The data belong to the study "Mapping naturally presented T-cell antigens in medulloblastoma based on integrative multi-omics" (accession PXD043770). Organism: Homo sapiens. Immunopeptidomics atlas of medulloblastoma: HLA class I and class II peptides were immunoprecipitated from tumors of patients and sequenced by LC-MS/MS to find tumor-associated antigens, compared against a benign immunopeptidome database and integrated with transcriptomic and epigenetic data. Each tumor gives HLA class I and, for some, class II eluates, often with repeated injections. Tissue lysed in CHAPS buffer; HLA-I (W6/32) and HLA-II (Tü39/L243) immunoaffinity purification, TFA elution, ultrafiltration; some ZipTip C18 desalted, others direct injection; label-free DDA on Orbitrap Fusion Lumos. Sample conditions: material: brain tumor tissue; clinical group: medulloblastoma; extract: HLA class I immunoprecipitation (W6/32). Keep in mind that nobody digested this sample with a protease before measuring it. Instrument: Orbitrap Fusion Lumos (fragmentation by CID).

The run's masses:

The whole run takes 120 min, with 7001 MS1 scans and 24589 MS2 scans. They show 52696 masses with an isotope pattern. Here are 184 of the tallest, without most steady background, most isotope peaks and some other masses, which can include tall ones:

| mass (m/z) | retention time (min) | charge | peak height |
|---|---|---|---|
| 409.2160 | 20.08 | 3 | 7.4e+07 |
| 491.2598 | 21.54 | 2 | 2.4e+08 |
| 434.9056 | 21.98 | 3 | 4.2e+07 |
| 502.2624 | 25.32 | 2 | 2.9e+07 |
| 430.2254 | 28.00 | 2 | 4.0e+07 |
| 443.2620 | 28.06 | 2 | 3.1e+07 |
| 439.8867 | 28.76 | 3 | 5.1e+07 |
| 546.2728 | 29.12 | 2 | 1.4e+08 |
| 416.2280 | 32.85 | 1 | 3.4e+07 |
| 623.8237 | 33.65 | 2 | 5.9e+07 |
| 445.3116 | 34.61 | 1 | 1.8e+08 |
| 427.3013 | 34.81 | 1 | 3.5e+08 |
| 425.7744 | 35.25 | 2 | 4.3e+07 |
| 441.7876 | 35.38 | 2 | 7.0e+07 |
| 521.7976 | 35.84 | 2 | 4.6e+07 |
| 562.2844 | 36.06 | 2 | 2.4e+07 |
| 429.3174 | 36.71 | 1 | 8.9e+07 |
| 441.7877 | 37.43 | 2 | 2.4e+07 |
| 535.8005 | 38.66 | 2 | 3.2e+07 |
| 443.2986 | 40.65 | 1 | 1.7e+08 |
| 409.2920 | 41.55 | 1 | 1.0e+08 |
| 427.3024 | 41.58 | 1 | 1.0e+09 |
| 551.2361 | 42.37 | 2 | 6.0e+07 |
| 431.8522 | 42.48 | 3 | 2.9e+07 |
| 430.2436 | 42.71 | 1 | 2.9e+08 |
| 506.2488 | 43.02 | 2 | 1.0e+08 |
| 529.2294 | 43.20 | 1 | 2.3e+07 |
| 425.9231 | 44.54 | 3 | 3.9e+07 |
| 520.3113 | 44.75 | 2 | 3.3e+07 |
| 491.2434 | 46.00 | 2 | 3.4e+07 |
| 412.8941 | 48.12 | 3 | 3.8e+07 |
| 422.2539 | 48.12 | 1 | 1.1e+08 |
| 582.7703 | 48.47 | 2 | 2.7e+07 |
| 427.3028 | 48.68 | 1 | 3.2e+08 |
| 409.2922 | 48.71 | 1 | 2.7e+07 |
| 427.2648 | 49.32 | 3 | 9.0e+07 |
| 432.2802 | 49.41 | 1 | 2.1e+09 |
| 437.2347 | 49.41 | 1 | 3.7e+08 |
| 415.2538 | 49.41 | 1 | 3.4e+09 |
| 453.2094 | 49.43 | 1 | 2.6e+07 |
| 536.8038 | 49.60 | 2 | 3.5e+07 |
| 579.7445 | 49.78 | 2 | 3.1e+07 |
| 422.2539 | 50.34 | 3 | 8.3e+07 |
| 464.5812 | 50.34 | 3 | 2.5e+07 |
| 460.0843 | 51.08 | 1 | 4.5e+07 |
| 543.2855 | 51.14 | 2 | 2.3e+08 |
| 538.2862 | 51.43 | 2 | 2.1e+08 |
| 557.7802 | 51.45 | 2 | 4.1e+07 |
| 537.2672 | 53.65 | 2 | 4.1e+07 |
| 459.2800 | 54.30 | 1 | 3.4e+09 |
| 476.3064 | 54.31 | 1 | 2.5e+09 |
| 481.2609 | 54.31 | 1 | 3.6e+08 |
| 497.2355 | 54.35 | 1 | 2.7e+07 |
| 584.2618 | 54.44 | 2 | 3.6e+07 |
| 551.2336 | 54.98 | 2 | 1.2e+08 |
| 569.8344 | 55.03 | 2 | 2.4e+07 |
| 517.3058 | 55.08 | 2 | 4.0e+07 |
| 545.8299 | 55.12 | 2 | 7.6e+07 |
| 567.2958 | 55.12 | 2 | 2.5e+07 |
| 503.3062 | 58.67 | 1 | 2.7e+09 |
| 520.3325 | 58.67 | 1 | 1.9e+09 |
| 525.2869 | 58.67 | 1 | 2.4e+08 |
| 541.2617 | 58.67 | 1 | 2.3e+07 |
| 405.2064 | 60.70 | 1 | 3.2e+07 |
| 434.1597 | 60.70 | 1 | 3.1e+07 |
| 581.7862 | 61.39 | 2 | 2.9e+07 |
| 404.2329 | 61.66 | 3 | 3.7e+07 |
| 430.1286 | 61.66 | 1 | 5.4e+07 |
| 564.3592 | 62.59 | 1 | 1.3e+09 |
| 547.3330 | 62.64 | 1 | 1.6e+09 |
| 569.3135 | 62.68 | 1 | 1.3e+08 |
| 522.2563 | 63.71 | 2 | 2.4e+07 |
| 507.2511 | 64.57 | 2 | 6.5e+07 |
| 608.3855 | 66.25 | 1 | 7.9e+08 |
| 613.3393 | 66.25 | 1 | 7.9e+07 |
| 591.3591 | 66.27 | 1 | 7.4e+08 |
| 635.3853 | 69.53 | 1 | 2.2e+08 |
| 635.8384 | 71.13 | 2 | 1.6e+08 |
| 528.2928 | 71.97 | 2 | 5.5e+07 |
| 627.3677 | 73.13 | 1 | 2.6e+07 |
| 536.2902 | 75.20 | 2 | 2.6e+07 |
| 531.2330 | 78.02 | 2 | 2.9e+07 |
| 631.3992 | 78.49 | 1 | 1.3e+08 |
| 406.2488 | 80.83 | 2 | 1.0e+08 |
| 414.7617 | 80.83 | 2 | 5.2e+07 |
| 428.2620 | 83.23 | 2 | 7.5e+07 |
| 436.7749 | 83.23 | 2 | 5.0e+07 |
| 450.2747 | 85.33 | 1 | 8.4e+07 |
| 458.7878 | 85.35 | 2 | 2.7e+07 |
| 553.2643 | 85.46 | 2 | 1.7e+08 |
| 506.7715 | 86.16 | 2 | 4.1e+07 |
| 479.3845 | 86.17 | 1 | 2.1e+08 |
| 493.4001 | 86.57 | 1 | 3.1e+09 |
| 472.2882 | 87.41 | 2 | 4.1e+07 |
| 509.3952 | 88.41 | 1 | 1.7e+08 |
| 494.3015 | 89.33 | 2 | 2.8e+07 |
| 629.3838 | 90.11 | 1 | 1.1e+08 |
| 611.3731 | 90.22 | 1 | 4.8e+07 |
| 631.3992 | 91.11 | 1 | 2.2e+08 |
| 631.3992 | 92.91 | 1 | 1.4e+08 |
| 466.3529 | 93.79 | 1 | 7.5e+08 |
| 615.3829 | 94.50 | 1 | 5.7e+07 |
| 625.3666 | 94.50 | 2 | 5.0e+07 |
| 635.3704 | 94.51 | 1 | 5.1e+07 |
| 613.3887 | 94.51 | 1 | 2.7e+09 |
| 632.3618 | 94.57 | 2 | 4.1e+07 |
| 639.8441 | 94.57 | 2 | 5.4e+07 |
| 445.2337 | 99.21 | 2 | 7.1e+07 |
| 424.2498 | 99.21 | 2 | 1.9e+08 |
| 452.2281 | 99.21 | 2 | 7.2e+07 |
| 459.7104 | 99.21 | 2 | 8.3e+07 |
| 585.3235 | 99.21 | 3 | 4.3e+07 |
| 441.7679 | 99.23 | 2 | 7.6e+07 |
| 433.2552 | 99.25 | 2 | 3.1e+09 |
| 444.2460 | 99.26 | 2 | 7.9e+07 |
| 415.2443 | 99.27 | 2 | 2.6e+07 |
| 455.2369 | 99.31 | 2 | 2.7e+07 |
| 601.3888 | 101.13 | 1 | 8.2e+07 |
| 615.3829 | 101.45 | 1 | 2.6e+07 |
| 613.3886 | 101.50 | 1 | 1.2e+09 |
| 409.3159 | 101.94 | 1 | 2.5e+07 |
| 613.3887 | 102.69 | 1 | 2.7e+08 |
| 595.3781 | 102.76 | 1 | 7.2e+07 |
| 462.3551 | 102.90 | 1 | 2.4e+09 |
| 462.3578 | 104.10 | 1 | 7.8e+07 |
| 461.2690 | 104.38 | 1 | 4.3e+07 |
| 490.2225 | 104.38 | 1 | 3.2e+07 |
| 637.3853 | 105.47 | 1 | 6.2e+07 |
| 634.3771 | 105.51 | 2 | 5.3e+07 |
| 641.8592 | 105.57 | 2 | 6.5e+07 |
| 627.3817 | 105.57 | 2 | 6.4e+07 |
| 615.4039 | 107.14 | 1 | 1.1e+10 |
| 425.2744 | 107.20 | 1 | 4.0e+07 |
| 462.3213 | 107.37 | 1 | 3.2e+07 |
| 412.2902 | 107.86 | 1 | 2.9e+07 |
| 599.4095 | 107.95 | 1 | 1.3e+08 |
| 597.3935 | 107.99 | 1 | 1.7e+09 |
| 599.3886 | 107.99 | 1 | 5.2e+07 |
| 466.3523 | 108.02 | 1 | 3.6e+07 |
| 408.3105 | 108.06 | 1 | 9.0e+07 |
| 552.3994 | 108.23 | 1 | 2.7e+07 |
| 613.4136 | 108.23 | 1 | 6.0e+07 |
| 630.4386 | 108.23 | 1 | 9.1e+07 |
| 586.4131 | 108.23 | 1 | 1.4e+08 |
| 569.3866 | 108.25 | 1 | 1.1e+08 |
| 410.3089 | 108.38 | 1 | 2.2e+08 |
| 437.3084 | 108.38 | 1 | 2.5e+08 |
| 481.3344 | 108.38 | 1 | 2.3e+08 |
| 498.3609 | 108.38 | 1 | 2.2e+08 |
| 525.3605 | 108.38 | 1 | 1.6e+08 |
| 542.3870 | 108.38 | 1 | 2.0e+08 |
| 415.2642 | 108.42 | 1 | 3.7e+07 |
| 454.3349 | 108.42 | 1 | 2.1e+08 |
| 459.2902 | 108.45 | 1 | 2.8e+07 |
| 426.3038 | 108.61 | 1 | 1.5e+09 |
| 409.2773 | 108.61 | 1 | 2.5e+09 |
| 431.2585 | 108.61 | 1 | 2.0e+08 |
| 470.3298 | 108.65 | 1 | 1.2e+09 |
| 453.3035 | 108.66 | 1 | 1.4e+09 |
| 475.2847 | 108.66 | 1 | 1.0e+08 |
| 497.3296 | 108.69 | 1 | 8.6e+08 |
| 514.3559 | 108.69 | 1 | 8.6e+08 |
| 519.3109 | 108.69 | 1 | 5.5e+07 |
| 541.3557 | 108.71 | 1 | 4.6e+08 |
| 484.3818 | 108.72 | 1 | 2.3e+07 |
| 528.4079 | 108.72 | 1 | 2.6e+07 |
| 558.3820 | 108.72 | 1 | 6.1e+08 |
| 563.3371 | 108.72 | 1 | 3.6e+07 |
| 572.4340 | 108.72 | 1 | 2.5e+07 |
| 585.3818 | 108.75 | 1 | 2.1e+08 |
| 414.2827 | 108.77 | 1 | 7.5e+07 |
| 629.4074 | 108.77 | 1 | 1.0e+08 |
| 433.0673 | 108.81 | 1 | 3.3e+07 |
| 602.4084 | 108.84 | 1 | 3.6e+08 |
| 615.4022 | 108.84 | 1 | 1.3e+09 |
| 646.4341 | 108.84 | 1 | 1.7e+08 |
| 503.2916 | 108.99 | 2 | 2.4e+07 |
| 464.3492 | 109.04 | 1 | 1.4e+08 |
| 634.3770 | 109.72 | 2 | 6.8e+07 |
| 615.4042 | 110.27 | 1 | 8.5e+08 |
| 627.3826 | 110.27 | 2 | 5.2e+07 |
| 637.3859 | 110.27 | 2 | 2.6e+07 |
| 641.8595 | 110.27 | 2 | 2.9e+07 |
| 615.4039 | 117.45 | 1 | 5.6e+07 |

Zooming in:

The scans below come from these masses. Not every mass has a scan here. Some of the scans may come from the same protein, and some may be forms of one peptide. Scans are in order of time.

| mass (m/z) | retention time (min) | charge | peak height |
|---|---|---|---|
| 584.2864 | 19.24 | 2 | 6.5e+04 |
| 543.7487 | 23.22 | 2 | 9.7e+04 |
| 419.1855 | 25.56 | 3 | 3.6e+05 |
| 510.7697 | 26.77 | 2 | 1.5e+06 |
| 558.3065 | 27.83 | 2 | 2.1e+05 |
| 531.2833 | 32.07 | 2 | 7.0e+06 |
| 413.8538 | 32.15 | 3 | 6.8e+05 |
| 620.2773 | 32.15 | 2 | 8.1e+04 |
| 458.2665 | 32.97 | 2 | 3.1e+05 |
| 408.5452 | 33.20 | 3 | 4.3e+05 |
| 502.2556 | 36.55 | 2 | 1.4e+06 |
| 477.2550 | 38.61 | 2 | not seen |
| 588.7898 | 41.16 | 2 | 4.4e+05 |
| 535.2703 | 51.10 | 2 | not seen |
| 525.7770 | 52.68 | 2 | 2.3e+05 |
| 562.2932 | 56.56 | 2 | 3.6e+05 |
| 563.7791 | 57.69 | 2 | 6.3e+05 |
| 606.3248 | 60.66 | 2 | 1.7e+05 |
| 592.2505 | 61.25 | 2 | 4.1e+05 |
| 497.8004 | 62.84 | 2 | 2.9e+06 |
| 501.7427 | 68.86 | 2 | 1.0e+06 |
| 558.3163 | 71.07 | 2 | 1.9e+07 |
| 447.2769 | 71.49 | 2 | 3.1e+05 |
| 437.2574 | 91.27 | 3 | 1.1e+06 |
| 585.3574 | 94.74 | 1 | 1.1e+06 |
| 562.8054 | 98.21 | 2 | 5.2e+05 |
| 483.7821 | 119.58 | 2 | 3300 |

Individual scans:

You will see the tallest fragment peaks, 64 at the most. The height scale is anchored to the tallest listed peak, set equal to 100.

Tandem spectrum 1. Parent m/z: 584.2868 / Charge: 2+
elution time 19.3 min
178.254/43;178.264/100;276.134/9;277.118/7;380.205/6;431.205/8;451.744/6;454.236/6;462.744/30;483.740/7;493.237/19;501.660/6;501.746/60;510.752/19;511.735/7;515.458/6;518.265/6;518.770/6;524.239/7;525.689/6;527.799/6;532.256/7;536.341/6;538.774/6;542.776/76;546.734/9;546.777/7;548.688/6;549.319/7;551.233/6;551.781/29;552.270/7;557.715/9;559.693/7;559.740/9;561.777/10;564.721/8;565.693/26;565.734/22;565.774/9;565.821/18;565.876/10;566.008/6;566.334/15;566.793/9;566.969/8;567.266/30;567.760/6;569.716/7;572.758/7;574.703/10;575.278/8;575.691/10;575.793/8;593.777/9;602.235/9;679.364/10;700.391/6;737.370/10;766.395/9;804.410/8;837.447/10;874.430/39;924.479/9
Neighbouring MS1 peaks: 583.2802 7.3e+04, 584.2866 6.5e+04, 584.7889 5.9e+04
Ion assignments: 276.134 -> y2-H2O | 277.118 -> y2-NH3 | 431.205 -> y3 | 454.236 -> y7-NH3(2+) | 462.744 -> y7(2+) | 493.237 -> b8-NH3(2+) | 501.746 -> b8(2+) | 518.265 -> y8-H2O(2+) | 518.770 -> y8-H2O(2+) iso1 | 575.278 -> parent-H2O(2+) | 700.391 -> y5 | 737.370 -> b6 | 837.447 -> y6 | 874.430 -> b7 | 924.479 -> y7
Proposed sequence: NESHRLHQF 0.99

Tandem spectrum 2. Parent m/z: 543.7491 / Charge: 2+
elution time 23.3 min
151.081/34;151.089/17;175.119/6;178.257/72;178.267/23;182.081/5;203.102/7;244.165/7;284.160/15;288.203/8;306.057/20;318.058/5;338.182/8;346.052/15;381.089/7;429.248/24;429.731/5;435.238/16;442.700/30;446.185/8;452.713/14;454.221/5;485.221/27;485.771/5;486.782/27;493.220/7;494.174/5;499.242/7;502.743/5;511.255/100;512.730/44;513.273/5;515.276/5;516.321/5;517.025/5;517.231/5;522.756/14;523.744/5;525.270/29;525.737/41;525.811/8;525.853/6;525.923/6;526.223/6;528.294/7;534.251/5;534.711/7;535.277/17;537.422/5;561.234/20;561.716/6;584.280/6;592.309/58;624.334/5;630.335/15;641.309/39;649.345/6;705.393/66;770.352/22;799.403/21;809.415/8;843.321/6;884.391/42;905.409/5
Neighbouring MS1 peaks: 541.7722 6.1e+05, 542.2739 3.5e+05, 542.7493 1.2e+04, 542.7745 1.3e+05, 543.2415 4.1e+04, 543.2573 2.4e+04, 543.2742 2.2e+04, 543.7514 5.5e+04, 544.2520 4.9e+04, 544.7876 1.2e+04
Ion assignments: 175.119 -> y1 | 203.102 -> b2 | 338.182 -> y2 | 442.700 -> y7(2+) | 446.185 -> b4 | 485.221 -> y3 | 493.220 -> y8(2+) | 584.280 -> y4 | 641.309 -> y5 | 770.352 -> y6 | 884.391 -> y7
Proposed sequence: TTNEGVM(ox)YR 0.99

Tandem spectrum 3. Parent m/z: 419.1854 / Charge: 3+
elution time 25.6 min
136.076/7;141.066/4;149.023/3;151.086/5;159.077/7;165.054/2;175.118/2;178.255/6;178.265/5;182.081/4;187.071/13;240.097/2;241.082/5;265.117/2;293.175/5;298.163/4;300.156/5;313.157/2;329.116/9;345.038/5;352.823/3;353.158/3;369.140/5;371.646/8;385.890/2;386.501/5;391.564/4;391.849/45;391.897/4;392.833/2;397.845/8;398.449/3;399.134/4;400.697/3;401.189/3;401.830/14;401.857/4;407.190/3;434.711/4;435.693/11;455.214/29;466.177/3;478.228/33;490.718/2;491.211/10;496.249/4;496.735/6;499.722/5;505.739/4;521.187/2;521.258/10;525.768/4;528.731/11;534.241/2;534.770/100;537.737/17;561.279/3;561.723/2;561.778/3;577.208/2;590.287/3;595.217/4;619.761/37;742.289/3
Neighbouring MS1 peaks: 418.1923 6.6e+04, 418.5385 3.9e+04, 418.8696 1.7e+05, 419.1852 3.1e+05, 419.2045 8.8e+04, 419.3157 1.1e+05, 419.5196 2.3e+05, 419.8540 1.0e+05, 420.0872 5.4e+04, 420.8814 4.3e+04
Ion assignments: 136.076 -> immonium Y | 182.081 -> y1 | 240.097 -> b2-H2O | 241.082 -> b2-NH3 | 265.117 -> y2-CH4SO | 329.116 -> y2 | 369.140 -> b3-NH3 | 371.646 -> y5(2+) | 435.693 -> y6(2+) | 455.214 -> b7-H2O(2+) | 466.177 -> y3 | 490.718 -> y7-H2O(2+) | 491.211 -> y7-NH3(2+) | 496.249 -> b4-H2O | 499.722 -> y7(2+) | 528.731 -> b8-H2O(2+) | 537.737 -> b8(2+) | 577.208 -> y4-H2O | 595.217 -> y4 | 742.289 -> y5
Proposed sequence: QEQKFEHM(ox)Y 0.99

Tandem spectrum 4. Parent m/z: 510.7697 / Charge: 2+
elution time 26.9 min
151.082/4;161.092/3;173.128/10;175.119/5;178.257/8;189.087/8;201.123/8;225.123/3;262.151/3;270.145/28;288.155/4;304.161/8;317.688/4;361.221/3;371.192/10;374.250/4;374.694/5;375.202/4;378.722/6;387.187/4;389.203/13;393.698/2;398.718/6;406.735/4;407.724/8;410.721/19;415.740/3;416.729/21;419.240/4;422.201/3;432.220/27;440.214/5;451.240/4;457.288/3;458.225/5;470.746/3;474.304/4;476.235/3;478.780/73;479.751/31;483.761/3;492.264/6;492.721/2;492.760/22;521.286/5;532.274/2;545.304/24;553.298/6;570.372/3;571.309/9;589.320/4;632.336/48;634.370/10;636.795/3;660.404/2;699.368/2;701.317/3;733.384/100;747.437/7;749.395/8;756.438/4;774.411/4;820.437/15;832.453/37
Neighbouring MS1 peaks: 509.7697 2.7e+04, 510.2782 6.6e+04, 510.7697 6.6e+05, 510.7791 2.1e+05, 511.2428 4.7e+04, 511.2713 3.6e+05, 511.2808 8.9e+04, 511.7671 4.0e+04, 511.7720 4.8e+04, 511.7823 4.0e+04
Ion assignments: 161.092 -> a2 | 175.119 -> y1 | 189.087 -> b2 | 270.145 -> b3-H2O | 288.155 -> b3 | 304.161 -> y2 | 371.192 -> b4-H2O | 389.203 -> b4 | 407.724 -> y7-H2O(2+) | 416.729 -> y7(2+) | 432.220 -> y3 | 451.240 -> y8-H2O(2+) | 458.225 -> b5-H2O | 476.235 -> b5 | 545.304 -> y4 | 571.309 -> b6-H2O | 589.320 -> b6 | 632.336 -> y5 | 699.368 -> b7-H2O | 733.384 -> y6 | 832.453 -> y7
Proposed sequence: TSVTSIQER 0.99
Another precursor seems to contribute: SLADIM(ox)AKR (2+, m/z 510.78): 201.123 -> b2 | 374.250 -> y3 | 387.187 -> b4 | 521.286 -> y4 | 634.370 -> y5 | 749.395 -> y6 | 820.437 -> y7

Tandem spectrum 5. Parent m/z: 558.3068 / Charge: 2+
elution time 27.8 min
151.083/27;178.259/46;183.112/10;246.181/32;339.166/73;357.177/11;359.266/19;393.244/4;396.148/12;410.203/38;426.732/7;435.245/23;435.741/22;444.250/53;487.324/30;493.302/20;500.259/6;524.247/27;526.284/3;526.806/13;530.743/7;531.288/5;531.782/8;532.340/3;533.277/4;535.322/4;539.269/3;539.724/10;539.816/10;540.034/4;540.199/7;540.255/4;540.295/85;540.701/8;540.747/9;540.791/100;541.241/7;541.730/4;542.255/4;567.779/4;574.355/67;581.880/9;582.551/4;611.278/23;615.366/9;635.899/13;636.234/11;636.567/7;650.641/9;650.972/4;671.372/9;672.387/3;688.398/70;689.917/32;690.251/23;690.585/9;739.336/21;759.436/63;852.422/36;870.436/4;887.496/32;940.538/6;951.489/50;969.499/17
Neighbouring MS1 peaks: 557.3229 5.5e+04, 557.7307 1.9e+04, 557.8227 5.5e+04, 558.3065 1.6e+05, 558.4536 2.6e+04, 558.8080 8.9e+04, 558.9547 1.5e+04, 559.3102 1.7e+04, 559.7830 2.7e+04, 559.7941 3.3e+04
Ion assignments: 246.181 -> y2 | 339.166 -> b3-H2O | 357.177 -> b3 | 359.266 -> y3 | 410.203 -> b4-H2O | 435.245 -> y9-H2O(2+) | 435.741 -> y9-NH3(2+) | 444.250 -> y9(2+) | 487.324 -> y5 | 524.247 -> b5-H2O | 542.255 -> b5 | 574.355 -> y6 | 611.278 -> b6-H2O | 671.372 -> y7-NH3 | 688.398 -> y7 | 739.336 -> b8-H2O | 759.436 -> y8 | 852.422 -> b9-H2O | 870.436 -> b9 | 887.496 -> y9 | 951.489 -> b10-H2O | 969.499 -> b10
Proposed sequence: EVQANSGAIVK 0.99

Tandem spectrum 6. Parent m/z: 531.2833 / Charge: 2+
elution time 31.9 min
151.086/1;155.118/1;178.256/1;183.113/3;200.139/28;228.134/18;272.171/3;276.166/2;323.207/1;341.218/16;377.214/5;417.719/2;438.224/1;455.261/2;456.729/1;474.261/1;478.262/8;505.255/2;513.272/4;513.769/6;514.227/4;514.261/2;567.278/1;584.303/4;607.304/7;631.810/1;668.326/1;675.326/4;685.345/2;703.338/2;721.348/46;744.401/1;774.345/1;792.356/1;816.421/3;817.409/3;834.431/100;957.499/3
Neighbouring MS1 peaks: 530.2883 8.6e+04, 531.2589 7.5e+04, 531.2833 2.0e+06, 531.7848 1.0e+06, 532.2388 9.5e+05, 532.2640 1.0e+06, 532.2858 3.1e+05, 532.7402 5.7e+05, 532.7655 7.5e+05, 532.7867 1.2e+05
Ion assignments: 200.139 -> a2 | 228.134 -> b2 | 276.166 -> y2 | 323.207 -> b3-H2O | 341.218 -> b3 | 377.214 -> y3 | 417.719 -> y7(2+) | 455.261 -> b4 | 474.261 -> y8(2+) | 478.262 -> y4 | 567.278 -> b5-NH3 | 584.303 -> b5 | 607.304 -> y5 | 668.326 -> b6-NH3 | 685.345 -> b6 | 703.338 -> y6-H2O | 721.348 -> y6 | 816.421 -> y7-H2O | 817.409 -> y7-NH3 | 834.431 -> y7
Proposed sequence: NIINETTTR 0.99

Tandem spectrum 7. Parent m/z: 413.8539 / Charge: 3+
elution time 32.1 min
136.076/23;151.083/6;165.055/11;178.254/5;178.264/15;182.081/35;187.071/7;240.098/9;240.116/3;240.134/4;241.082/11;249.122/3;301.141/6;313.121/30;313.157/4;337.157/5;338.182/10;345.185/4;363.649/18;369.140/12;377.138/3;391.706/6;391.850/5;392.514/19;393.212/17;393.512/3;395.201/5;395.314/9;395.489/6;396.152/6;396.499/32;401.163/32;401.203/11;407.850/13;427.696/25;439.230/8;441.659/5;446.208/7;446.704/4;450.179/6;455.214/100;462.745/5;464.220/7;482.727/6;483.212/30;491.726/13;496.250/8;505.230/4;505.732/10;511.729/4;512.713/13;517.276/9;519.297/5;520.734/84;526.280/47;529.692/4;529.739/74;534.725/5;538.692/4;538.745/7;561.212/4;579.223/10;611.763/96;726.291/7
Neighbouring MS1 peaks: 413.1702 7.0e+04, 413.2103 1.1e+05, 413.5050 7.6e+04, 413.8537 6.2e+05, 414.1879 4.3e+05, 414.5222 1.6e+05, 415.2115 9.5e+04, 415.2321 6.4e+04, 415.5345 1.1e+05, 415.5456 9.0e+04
Compared with scan 3, the neutral mass is about 15.99 Da lighter. Recurring here: scan 3's y1. Moved by the same mass, divided by the ion's charge: scan 3's b8(2+) to 529.739, y2 to 313.121, y3 to 450.179, y4 to 579.223, y5 to 726.291.
Ion assignments: 136.076 -> immonium Y | 182.081 -> y1 | 240.098 -> b2-H2O | 241.082 -> b2-NH3 | 249.122 -> b4-NH3(2+) | 313.121 -> y2 | 363.649 -> y5(2+) | 369.140 -> b3-NH3 | 407.850 -> parent-H2O(3+) | 427.696 -> y6(2+) | 450.179 -> y3 | 455.214 -> b7-H2O(2+) | 464.220 -> b7(2+) | 483.212 -> y7-NH3(2+) | 491.726 -> y7(2+) | 496.250 -> b4-H2O | 520.734 -> b8-H2O(2+) | 529.739 -> b8(2+) | 561.212 -> y4-H2O | 579.223 -> y4 | 726.291 -> y5
Proposed sequence: QEQKFEHMY 0.99

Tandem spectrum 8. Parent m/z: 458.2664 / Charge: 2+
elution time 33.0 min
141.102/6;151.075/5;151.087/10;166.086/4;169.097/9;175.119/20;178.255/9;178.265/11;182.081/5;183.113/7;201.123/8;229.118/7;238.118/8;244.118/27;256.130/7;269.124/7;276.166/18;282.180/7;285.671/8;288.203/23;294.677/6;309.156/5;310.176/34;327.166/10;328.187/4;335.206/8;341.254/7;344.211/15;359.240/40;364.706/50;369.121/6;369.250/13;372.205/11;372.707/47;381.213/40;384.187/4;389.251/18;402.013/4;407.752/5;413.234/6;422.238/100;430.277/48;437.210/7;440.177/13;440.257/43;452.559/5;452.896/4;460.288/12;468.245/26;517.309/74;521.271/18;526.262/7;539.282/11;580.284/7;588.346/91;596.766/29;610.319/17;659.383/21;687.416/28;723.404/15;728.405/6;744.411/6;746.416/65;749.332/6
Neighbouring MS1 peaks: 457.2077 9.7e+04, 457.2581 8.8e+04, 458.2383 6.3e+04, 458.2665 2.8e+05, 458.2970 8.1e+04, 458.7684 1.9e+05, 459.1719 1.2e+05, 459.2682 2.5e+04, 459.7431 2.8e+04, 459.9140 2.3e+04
Ion assignments: 175.119 -> y1 | 201.123 -> a2 | 229.118 -> b2 | 285.671 -> y6-H2O(2+) | 288.203 -> y2 | 294.677 -> y6(2+) | 310.176 -> b3-H2O | 328.187 -> b3 | 335.206 -> y7-H2O(2+) | 344.211 -> y7(2+) | 359.240 -> y3 | 381.213 -> b4-H2O | 430.277 -> y4 | 468.245 -> b5-H2O | 517.309 -> y5 | 539.282 -> b6-H2O | 588.346 -> y6 | 610.319 -> b7-H2O | 687.416 -> y7 | 723.404 -> b8-H2O
Proposed sequence: EVVASAALR 0.99

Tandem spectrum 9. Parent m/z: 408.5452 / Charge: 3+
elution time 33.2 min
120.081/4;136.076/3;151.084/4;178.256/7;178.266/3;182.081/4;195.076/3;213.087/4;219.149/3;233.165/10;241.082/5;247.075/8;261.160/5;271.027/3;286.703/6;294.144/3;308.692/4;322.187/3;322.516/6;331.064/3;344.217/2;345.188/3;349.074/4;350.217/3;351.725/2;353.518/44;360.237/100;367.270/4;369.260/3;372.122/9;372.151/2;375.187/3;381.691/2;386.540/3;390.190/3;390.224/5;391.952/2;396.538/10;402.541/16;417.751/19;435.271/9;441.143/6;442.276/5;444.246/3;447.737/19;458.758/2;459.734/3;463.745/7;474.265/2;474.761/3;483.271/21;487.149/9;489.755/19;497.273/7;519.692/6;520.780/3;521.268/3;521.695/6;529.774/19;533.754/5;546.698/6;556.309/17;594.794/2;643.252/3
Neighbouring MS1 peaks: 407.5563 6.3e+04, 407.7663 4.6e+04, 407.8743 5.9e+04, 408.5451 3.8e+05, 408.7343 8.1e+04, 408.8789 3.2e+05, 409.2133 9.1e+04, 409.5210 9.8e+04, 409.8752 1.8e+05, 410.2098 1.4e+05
Ion assignments: 120.081 -> immonium F | 241.082 -> b2-H2O | 247.075 -> internal-MD | 322.187 -> y2 | 322.516 -> y7(3+) | 351.725 -> y5-NH3(2+) | 360.237 -> y5(2+) | 372.122 -> b3-H2O | 402.541 -> parent-H2O(3+) | 417.751 -> y6(2+) | 435.271 -> y3 | 474.265 -> y7-H2O(2+) | 474.761 -> y7-NH3(2+) | 483.271 -> y7(2+) | 487.149 -> b4-H2O | 529.774 -> b8(2+) | 643.252 -> b5-H2O
Proposed sequence: EEMDRKLRF 0.99

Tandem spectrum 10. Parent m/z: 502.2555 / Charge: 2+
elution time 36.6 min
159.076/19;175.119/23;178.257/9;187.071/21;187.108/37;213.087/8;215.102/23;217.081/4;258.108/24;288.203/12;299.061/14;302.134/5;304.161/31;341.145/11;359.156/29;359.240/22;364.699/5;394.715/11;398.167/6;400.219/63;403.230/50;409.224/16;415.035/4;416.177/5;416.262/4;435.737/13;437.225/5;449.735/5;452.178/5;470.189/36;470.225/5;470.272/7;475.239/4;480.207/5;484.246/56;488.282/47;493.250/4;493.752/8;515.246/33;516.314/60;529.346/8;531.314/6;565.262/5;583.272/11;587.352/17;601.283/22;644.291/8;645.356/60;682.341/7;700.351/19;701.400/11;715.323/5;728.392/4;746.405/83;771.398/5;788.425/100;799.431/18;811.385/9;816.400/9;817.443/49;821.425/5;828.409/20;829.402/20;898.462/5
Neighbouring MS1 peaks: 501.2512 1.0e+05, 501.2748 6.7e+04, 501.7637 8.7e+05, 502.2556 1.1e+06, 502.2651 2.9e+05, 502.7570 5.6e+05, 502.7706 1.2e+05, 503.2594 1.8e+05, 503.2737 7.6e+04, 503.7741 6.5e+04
Ion assignments: 159.076 -> a2 | 175.119 -> y1 | 187.071 -> b2 | 258.108 -> b3 | 302.134 -> internal-ATE | 304.161 -> y2 | 341.145 -> b4-H2O | 359.156 -> b4 | 364.699 -> y6-H2O(2+) | 400.219 -> y7-H2O(2+) | 403.230 -> y3 | 409.224 -> y7(2+) | 435.737 -> y8-H2O(2+) | 470.189 -> b5-H2O | 493.250 -> parent-H2O(2+) | 516.314 -> y4 | 583.272 -> b6-H2O | 601.283 -> b6 | 645.356 -> y5 | 682.341 -> b7-H2O | 700.351 -> b7 | 728.392 -> y6-H2O | 746.405 -> y6 | 799.431 -> y7-H2O | 811.385 -> b8-H2O | 817.443 -> y7
Proposed sequence: DAATEIVER 0.99

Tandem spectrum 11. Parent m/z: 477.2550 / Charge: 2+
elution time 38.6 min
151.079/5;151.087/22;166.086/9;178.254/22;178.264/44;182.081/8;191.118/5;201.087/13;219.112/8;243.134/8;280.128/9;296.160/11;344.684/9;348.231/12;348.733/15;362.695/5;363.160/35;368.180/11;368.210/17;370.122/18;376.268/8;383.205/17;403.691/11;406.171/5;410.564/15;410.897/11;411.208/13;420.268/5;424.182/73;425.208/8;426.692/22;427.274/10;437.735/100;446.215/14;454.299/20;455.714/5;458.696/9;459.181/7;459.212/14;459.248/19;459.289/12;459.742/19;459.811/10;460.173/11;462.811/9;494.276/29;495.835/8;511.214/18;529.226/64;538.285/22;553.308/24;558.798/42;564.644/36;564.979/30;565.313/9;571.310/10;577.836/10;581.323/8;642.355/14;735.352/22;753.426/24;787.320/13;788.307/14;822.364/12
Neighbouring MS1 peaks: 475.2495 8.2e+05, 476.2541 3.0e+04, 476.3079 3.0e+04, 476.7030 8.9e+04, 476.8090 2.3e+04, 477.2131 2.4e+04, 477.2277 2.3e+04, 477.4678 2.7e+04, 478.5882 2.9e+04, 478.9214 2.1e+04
Ion assignments: 201.087 -> b2 | 368.210 -> y7-H2O(2+) | 383.205 -> y3 | 553.308 -> y5 | 571.310 -> b6 | 753.426 -> y7
Proposed sequence: AESLAVHNI 0.85

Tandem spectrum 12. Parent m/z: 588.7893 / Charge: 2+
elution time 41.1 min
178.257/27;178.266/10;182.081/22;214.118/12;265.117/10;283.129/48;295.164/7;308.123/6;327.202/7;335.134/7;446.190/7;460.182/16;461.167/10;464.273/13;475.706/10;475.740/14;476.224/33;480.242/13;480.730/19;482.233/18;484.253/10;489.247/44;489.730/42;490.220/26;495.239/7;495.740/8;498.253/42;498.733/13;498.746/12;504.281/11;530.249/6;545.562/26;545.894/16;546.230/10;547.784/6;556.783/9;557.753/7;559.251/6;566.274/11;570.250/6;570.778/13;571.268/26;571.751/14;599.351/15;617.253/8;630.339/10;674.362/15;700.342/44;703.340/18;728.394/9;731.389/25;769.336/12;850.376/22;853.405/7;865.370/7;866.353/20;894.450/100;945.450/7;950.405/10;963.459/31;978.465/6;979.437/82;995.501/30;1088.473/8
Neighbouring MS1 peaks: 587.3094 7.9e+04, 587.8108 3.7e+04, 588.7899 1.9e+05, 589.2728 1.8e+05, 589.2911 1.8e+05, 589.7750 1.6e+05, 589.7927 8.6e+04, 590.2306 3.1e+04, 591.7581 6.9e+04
Ion assignments: 182.081 -> y1 | 214.118 -> b2 | 265.117 -> y2-H2O | 283.129 -> y2 | 327.202 -> b3 | 446.190 -> y3 | 482.233 -> y7(2+) | 489.247 -> b8-H2O(2+) | 498.253 -> b8(2+) | 530.249 -> y8-H2O(2+) | 630.339 -> b5 | 703.340 -> y5 | 731.389 -> b6 | 850.376 -> y6 | 894.450 -> b7 | 945.450 -> y7-H2O | 963.459 -> y7 | 978.465 -> b8-NH3 | 995.501 -> b8
Proposed sequence: VNIM(ox)RTYTY 0.99

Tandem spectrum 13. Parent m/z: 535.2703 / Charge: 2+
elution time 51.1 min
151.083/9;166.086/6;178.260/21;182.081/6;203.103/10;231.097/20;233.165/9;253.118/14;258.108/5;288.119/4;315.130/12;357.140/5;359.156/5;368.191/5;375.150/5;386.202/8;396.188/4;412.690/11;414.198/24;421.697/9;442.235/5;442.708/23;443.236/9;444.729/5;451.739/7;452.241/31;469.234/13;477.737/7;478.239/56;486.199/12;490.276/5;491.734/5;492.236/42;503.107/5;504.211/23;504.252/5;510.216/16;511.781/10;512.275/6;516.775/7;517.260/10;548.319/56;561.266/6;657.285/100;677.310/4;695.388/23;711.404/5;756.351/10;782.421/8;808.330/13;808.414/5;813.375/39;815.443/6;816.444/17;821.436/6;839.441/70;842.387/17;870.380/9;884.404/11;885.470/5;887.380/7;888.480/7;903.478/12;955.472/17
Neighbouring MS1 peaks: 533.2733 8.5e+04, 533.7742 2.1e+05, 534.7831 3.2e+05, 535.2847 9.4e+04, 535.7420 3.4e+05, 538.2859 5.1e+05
Ion assignments: 182.081 -> y1 | 203.103 -> a2 | 231.097 -> b2 | 288.119 -> b3 | 357.140 -> b4-H2O | 375.150 -> b4 | 444.729 -> b8(2+) | 504.211 -> b5-H2O | 548.319 -> y4 | 695.388 -> y5 | 782.421 -> y6 | 821.436 -> y7-H2O | 839.441 -> y7
Proposed sequence: TEGSFPLRY 0.99

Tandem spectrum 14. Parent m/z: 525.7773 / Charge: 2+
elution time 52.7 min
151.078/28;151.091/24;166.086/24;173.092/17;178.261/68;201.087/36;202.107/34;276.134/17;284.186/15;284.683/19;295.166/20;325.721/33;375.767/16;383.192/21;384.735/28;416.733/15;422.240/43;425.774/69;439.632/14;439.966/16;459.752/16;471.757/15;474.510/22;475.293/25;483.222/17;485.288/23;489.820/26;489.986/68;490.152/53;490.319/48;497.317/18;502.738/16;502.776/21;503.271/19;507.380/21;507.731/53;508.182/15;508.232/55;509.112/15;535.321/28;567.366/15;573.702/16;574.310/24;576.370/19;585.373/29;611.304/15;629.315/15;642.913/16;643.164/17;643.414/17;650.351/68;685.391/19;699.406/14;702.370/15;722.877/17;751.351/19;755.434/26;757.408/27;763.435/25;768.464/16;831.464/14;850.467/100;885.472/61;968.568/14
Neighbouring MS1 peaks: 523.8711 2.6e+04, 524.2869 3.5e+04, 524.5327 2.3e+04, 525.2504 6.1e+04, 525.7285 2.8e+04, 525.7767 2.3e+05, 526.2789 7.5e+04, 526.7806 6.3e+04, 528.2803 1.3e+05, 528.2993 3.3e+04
Ion assignments: 166.086 -> y1 | 173.092 -> a2 | 201.087 -> b2 | 276.134 -> y2-H2O | 383.192 -> b4-H2O | 416.733 -> y7-H2O(2+) | 422.240 -> y3 | 535.321 -> y4 | 611.304 -> b6-H2O | 629.315 -> b6 | 650.351 -> y5 | 757.408 -> b7 | 763.435 -> y6 | 850.467 -> y7 | 885.472 -> b8
Proposed sequence: AESIDLKQF 0.99

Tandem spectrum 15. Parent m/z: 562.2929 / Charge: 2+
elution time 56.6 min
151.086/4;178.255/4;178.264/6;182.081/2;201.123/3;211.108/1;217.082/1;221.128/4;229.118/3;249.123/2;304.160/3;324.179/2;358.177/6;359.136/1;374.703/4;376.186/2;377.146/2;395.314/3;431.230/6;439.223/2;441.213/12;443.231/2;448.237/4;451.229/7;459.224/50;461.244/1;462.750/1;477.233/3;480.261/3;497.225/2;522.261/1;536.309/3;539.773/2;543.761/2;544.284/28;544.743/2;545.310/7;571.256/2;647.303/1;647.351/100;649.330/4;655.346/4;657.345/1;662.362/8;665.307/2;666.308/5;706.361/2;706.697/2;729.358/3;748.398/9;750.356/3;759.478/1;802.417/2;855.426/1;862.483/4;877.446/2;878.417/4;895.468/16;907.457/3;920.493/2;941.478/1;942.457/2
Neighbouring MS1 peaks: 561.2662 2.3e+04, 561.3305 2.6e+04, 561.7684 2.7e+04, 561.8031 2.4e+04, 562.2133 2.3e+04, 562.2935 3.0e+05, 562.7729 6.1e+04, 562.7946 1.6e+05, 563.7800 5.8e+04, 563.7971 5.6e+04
Ion assignments: 201.123 -> a2 | 211.108 -> b2-H2O | 221.128 -> internal-FT-CO | 229.118 -> b2 | 249.123 -> internal-FT | 304.160 -> y2 | 324.179 -> y5(2+) | 358.177 -> b3-H2O | 374.703 -> y6(2+) | 376.186 -> b3 | 448.237 -> y7(2+) | 451.229 -> y3 | 459.224 -> b4-H2O | 477.233 -> b4 | 647.351 -> y5 | 655.346 -> b6-H2O | 748.398 -> y6 | 802.417 -> b7-H2O | 895.468 -> y7
Proposed sequence: EVFTPVFER 0.99

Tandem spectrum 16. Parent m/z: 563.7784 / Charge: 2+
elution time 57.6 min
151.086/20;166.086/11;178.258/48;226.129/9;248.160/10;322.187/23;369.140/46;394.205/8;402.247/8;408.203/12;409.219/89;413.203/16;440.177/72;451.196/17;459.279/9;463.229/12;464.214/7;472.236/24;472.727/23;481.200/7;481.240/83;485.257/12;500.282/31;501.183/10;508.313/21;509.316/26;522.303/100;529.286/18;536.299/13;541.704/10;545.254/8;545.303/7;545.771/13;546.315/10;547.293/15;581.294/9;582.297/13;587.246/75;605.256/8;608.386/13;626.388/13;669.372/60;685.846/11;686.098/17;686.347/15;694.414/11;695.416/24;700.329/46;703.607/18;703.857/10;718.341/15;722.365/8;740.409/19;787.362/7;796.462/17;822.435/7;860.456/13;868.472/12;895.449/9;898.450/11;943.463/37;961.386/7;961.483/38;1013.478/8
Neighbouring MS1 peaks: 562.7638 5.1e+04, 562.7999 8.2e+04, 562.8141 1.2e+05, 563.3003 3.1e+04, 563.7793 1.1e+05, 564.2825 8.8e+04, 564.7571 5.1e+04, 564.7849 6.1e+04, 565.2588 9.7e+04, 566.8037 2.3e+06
Ion assignments: 166.086 -> y1 | 322.187 -> y2 | 369.140 -> b3-H2O | 409.219 -> y3 | 440.177 -> b4-H2O | 472.236 -> b8-H2O(2+) | 472.727 -> b8-NH3(2+) | 481.240 -> b8(2+) | 522.303 -> y4 | 587.246 -> b5-H2O | 605.256 -> b5 | 669.372 -> y5 | 700.329 -> b6-H2O | 718.341 -> b6 | 740.409 -> y6 | 787.362 -> b7-H2O | 868.472 -> y7 | 943.463 -> b8-H2O | 961.483 -> b8
Proposed sequence: EEQAFLSRF 0.99

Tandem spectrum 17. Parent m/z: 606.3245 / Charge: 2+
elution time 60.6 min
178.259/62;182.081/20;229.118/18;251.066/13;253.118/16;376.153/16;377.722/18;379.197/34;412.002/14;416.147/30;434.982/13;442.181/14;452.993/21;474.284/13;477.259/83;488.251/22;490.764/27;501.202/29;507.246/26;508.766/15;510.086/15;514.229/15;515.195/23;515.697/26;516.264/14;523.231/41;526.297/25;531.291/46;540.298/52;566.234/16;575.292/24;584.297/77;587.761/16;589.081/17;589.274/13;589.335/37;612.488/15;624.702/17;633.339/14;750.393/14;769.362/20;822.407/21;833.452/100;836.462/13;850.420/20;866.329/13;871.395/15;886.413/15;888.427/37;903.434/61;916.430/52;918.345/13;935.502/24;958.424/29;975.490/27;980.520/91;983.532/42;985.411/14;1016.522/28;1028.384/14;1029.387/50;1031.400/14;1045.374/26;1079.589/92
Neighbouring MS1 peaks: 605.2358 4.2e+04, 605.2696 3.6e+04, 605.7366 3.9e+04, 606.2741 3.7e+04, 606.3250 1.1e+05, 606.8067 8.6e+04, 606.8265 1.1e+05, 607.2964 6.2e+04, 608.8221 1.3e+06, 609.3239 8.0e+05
Ion assignments: 229.118 -> b2 | 379.197 -> y3 | 490.764 -> b8(2+) | 531.291 -> b9-H2O(2+) | 540.298 -> b9(2+) | 633.339 -> b5 | 833.452 -> b7 | 836.462 -> y7 | 980.520 -> b8 | 983.532 -> y8 | 1079.589 -> b9
Proposed sequence: VEFTRSLFVN 0.99

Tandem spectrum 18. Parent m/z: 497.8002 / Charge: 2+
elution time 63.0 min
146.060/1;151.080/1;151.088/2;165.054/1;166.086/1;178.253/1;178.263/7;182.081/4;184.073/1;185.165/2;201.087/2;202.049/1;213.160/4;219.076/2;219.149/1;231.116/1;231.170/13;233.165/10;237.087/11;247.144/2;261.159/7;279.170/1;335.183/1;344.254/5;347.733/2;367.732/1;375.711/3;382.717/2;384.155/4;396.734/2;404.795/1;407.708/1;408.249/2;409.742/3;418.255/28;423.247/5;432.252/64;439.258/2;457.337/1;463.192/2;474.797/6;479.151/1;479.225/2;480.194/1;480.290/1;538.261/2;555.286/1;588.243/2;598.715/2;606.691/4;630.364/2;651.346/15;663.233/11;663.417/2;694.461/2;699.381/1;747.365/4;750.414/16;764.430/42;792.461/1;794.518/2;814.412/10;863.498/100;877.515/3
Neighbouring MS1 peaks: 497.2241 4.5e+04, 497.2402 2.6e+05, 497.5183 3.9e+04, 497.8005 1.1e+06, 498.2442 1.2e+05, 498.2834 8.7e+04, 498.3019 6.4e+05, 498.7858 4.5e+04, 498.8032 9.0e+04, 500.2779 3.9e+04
Ion assignments: 201.087 -> b2 | 213.160 -> y2-H2O | 231.170 -> y2 | 344.254 -> y3 | 382.717 -> b7(2+) | 423.247 -> b8-H2O(2+) | 432.252 -> b8(2+) | 457.337 -> y4 | 538.261 -> b5 | 651.346 -> b6 | 764.430 -> b7 | 794.518 -> y7 | 863.498 -> b8
Proposed sequence: AESHIILVL 0.98

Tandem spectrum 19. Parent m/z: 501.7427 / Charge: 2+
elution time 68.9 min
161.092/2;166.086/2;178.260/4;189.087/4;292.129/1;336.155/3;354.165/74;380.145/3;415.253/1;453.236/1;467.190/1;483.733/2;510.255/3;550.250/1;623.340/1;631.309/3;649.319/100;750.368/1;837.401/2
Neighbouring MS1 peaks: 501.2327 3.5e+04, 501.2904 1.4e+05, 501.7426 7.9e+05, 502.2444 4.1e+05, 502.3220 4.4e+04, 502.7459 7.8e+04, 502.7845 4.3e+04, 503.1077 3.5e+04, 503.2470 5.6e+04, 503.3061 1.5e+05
Ion assignments: 166.086 -> y1 | 189.087 -> a2 | 336.155 -> y3-H2O | 354.165 -> y3 | 380.145 -> b3 | 453.236 -> y4 | 510.255 -> y5 | 550.250 -> b5 | 623.340 -> y6 | 631.309 -> b6-H2O | 649.319 -> b6 | 750.368 -> b7 | 837.401 -> b8
Proposed sequence: SEYLGVTSF 0.99

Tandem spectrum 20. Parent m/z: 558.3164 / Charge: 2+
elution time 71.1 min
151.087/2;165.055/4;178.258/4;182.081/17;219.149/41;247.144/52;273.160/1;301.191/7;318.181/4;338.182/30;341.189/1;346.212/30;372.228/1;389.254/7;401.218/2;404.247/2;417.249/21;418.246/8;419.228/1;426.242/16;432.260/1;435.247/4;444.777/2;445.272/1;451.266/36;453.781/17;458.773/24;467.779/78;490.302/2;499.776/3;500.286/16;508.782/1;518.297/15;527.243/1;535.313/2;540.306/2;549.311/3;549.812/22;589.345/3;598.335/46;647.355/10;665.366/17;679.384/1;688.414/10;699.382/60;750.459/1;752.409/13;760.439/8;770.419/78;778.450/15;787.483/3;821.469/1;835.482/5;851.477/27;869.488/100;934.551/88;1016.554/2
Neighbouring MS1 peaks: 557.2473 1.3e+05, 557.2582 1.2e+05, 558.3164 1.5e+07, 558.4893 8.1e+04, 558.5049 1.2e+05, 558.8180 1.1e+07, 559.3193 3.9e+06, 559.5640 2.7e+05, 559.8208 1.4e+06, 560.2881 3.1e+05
Ion assignments: 182.081 -> y1 | 219.149 -> a2 | 247.144 -> b2 | 318.181 -> internal-FVA | 338.182 -> y2 | 341.189 -> y5-H2O(2+) | 346.212 -> b3 | 389.254 -> a4 | 417.249 -> b4 | 419.228 -> internal-FVAT | 426.242 -> y7-H2O(2+) | 435.247 -> y7(2+) | 451.266 -> y3 | 458.773 -> b8-H2O(2+) | 467.779 -> b8(2+) | 490.302 -> a5 | 499.776 -> y8-H2O(2+) | 500.286 -> b5-H2O | 508.782 -> y8(2+) | 518.297 -> b5 | 549.311 -> parent-H2O(2+) | 598.335 -> y4 | 647.355 -> b6-H2O | 665.366 -> b6 | 699.382 -> y5 | 750.459 -> a7 | 752.409 -> y6-H2O | 760.439 -> b7-H2O | 770.419 -> y6 | 778.450 -> b7 | 851.477 -> y7-H2O | 869.488 -> y7 | 934.551 -> b8 | 1016.554 -> y8
Proposed sequence: VFVATFLRY 0.99

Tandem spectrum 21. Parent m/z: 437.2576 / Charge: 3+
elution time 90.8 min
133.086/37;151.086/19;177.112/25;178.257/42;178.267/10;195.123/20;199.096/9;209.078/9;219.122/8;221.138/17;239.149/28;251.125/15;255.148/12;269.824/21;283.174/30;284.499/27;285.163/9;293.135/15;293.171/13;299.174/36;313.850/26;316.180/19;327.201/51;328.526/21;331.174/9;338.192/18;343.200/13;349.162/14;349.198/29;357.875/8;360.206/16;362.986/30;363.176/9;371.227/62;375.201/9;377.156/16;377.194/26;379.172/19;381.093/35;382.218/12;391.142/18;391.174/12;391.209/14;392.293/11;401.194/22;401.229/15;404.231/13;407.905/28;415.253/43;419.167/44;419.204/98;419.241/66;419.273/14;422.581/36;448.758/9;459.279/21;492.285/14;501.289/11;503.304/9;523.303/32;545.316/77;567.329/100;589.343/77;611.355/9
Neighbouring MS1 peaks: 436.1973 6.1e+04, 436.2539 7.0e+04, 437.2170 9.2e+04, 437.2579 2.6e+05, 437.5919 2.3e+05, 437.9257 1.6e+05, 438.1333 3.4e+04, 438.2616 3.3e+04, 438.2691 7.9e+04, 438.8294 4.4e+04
Ion assignments: nothing assigned
Proposed sequence: no confident match

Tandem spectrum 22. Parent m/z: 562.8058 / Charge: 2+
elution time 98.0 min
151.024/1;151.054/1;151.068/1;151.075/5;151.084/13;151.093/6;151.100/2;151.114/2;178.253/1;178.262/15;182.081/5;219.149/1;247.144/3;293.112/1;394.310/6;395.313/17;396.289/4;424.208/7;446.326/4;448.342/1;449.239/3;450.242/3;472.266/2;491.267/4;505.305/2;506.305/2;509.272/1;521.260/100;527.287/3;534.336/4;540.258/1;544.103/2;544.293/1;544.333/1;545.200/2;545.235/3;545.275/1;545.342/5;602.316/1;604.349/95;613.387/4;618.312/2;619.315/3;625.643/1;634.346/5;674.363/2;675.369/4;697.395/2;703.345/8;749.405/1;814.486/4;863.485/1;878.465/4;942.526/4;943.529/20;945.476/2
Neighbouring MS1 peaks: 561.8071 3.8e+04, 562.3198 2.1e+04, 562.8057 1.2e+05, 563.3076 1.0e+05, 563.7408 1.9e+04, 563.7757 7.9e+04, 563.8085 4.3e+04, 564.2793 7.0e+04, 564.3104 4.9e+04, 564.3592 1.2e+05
Ion assignments: 182.081 -> y1 | 219.149 -> a2 | 247.144 -> b2 | 293.112 -> y2-H2O | 424.208 -> y3 | 491.267 -> b4 | 521.260 -> y4 | 604.349 -> b5 | 634.346 -> y5 | 697.395 -> internal-PFLPLE | 814.486 -> b7 | 878.465 -> y7 | 943.529 -> b8
Proposed sequence: FVPFLPLEY 0.99

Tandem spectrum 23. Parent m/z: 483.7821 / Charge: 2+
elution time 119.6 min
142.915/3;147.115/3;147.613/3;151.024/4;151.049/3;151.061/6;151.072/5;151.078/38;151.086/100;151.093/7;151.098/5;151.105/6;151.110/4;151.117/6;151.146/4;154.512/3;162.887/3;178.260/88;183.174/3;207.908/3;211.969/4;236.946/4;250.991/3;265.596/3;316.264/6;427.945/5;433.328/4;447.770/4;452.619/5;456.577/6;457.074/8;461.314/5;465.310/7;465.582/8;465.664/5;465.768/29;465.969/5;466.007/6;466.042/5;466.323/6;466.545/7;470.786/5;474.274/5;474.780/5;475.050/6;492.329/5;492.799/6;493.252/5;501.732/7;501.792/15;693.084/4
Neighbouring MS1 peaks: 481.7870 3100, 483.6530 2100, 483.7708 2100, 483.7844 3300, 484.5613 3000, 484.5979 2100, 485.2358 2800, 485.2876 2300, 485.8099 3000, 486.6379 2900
Ion assignments: nothing assigned
Proposed sequence: unidentified

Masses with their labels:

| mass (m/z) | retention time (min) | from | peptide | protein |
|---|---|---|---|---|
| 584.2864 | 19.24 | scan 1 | NESHRLHQF | SPTAN1 |
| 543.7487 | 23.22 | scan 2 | TTNEGVM(ox)YR | FN1 |
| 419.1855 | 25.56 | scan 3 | QEQKFEHM(ox)Y | ABCB1 |
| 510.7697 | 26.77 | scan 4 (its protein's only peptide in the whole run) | TSVTSIQER | KIF1B (rests on one peptide) |
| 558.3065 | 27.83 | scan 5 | EVQANSGAIVK | SPTAN1 |
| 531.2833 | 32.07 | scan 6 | NIINETTTR | SMC4 |
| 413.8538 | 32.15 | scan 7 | QEQKFEHMY | ABCB1 |
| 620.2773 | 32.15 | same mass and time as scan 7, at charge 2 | QEQKFEHMY | ABCB1 |
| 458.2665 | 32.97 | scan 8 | EVVASAALR | VPS51 |
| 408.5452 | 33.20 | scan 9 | EEMDRKLRF | ATP6V0A1 |
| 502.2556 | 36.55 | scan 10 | DAATEIVER | VPS51 |
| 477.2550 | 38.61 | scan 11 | AESLAVHNI | CYBB |
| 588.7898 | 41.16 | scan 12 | VNIM(ox)RTYTY | CTNNB1 |
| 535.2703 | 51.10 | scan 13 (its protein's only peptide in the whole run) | TEGSFPLRY | LTBP1 (rests on one peptide) |
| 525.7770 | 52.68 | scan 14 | AESIDLKQF | RALGAPA1 |
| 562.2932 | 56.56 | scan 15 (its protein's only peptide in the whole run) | EVFTPVFER | DNAJC2 (rests on one peptide) |
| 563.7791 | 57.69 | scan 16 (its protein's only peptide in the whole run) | EEQAFLSRF | PER1 (rests on one peptide) |
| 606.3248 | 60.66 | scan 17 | VEFTRSLFVN | SPTAN1 |
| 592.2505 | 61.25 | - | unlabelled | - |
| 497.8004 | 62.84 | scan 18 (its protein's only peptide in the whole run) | AESHIILVL | TUSC3 (rests on one peptide) |
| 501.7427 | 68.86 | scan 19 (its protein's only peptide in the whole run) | SEYLGVTSF | PHF10 (rests on one peptide) |
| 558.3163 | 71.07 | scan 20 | VFVATFLRY | SCD |
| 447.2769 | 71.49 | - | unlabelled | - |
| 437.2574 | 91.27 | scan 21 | unlabelled | - |
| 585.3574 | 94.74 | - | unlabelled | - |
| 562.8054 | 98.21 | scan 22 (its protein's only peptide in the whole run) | FVPFLPLEY | TOR1A (rests on one peptide) |
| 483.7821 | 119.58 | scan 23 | unlabelled | - |

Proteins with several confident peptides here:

- Scans 1, 5 and 17: 3 peptides of Spectrin alpha chain, non-erythrocytic 1 (SPTAN1, Q13813). These scans cover residues 91-101, 1761-1769 and 2463-2472 of its 2472 residues.
- Scans 8 and 10: 2 peptides of Vacuolar protein sorting-associated protein 51 homolog (VPS51, Q9UID3). These scans cover residues 393-401 and 755-763 of its 782 residues.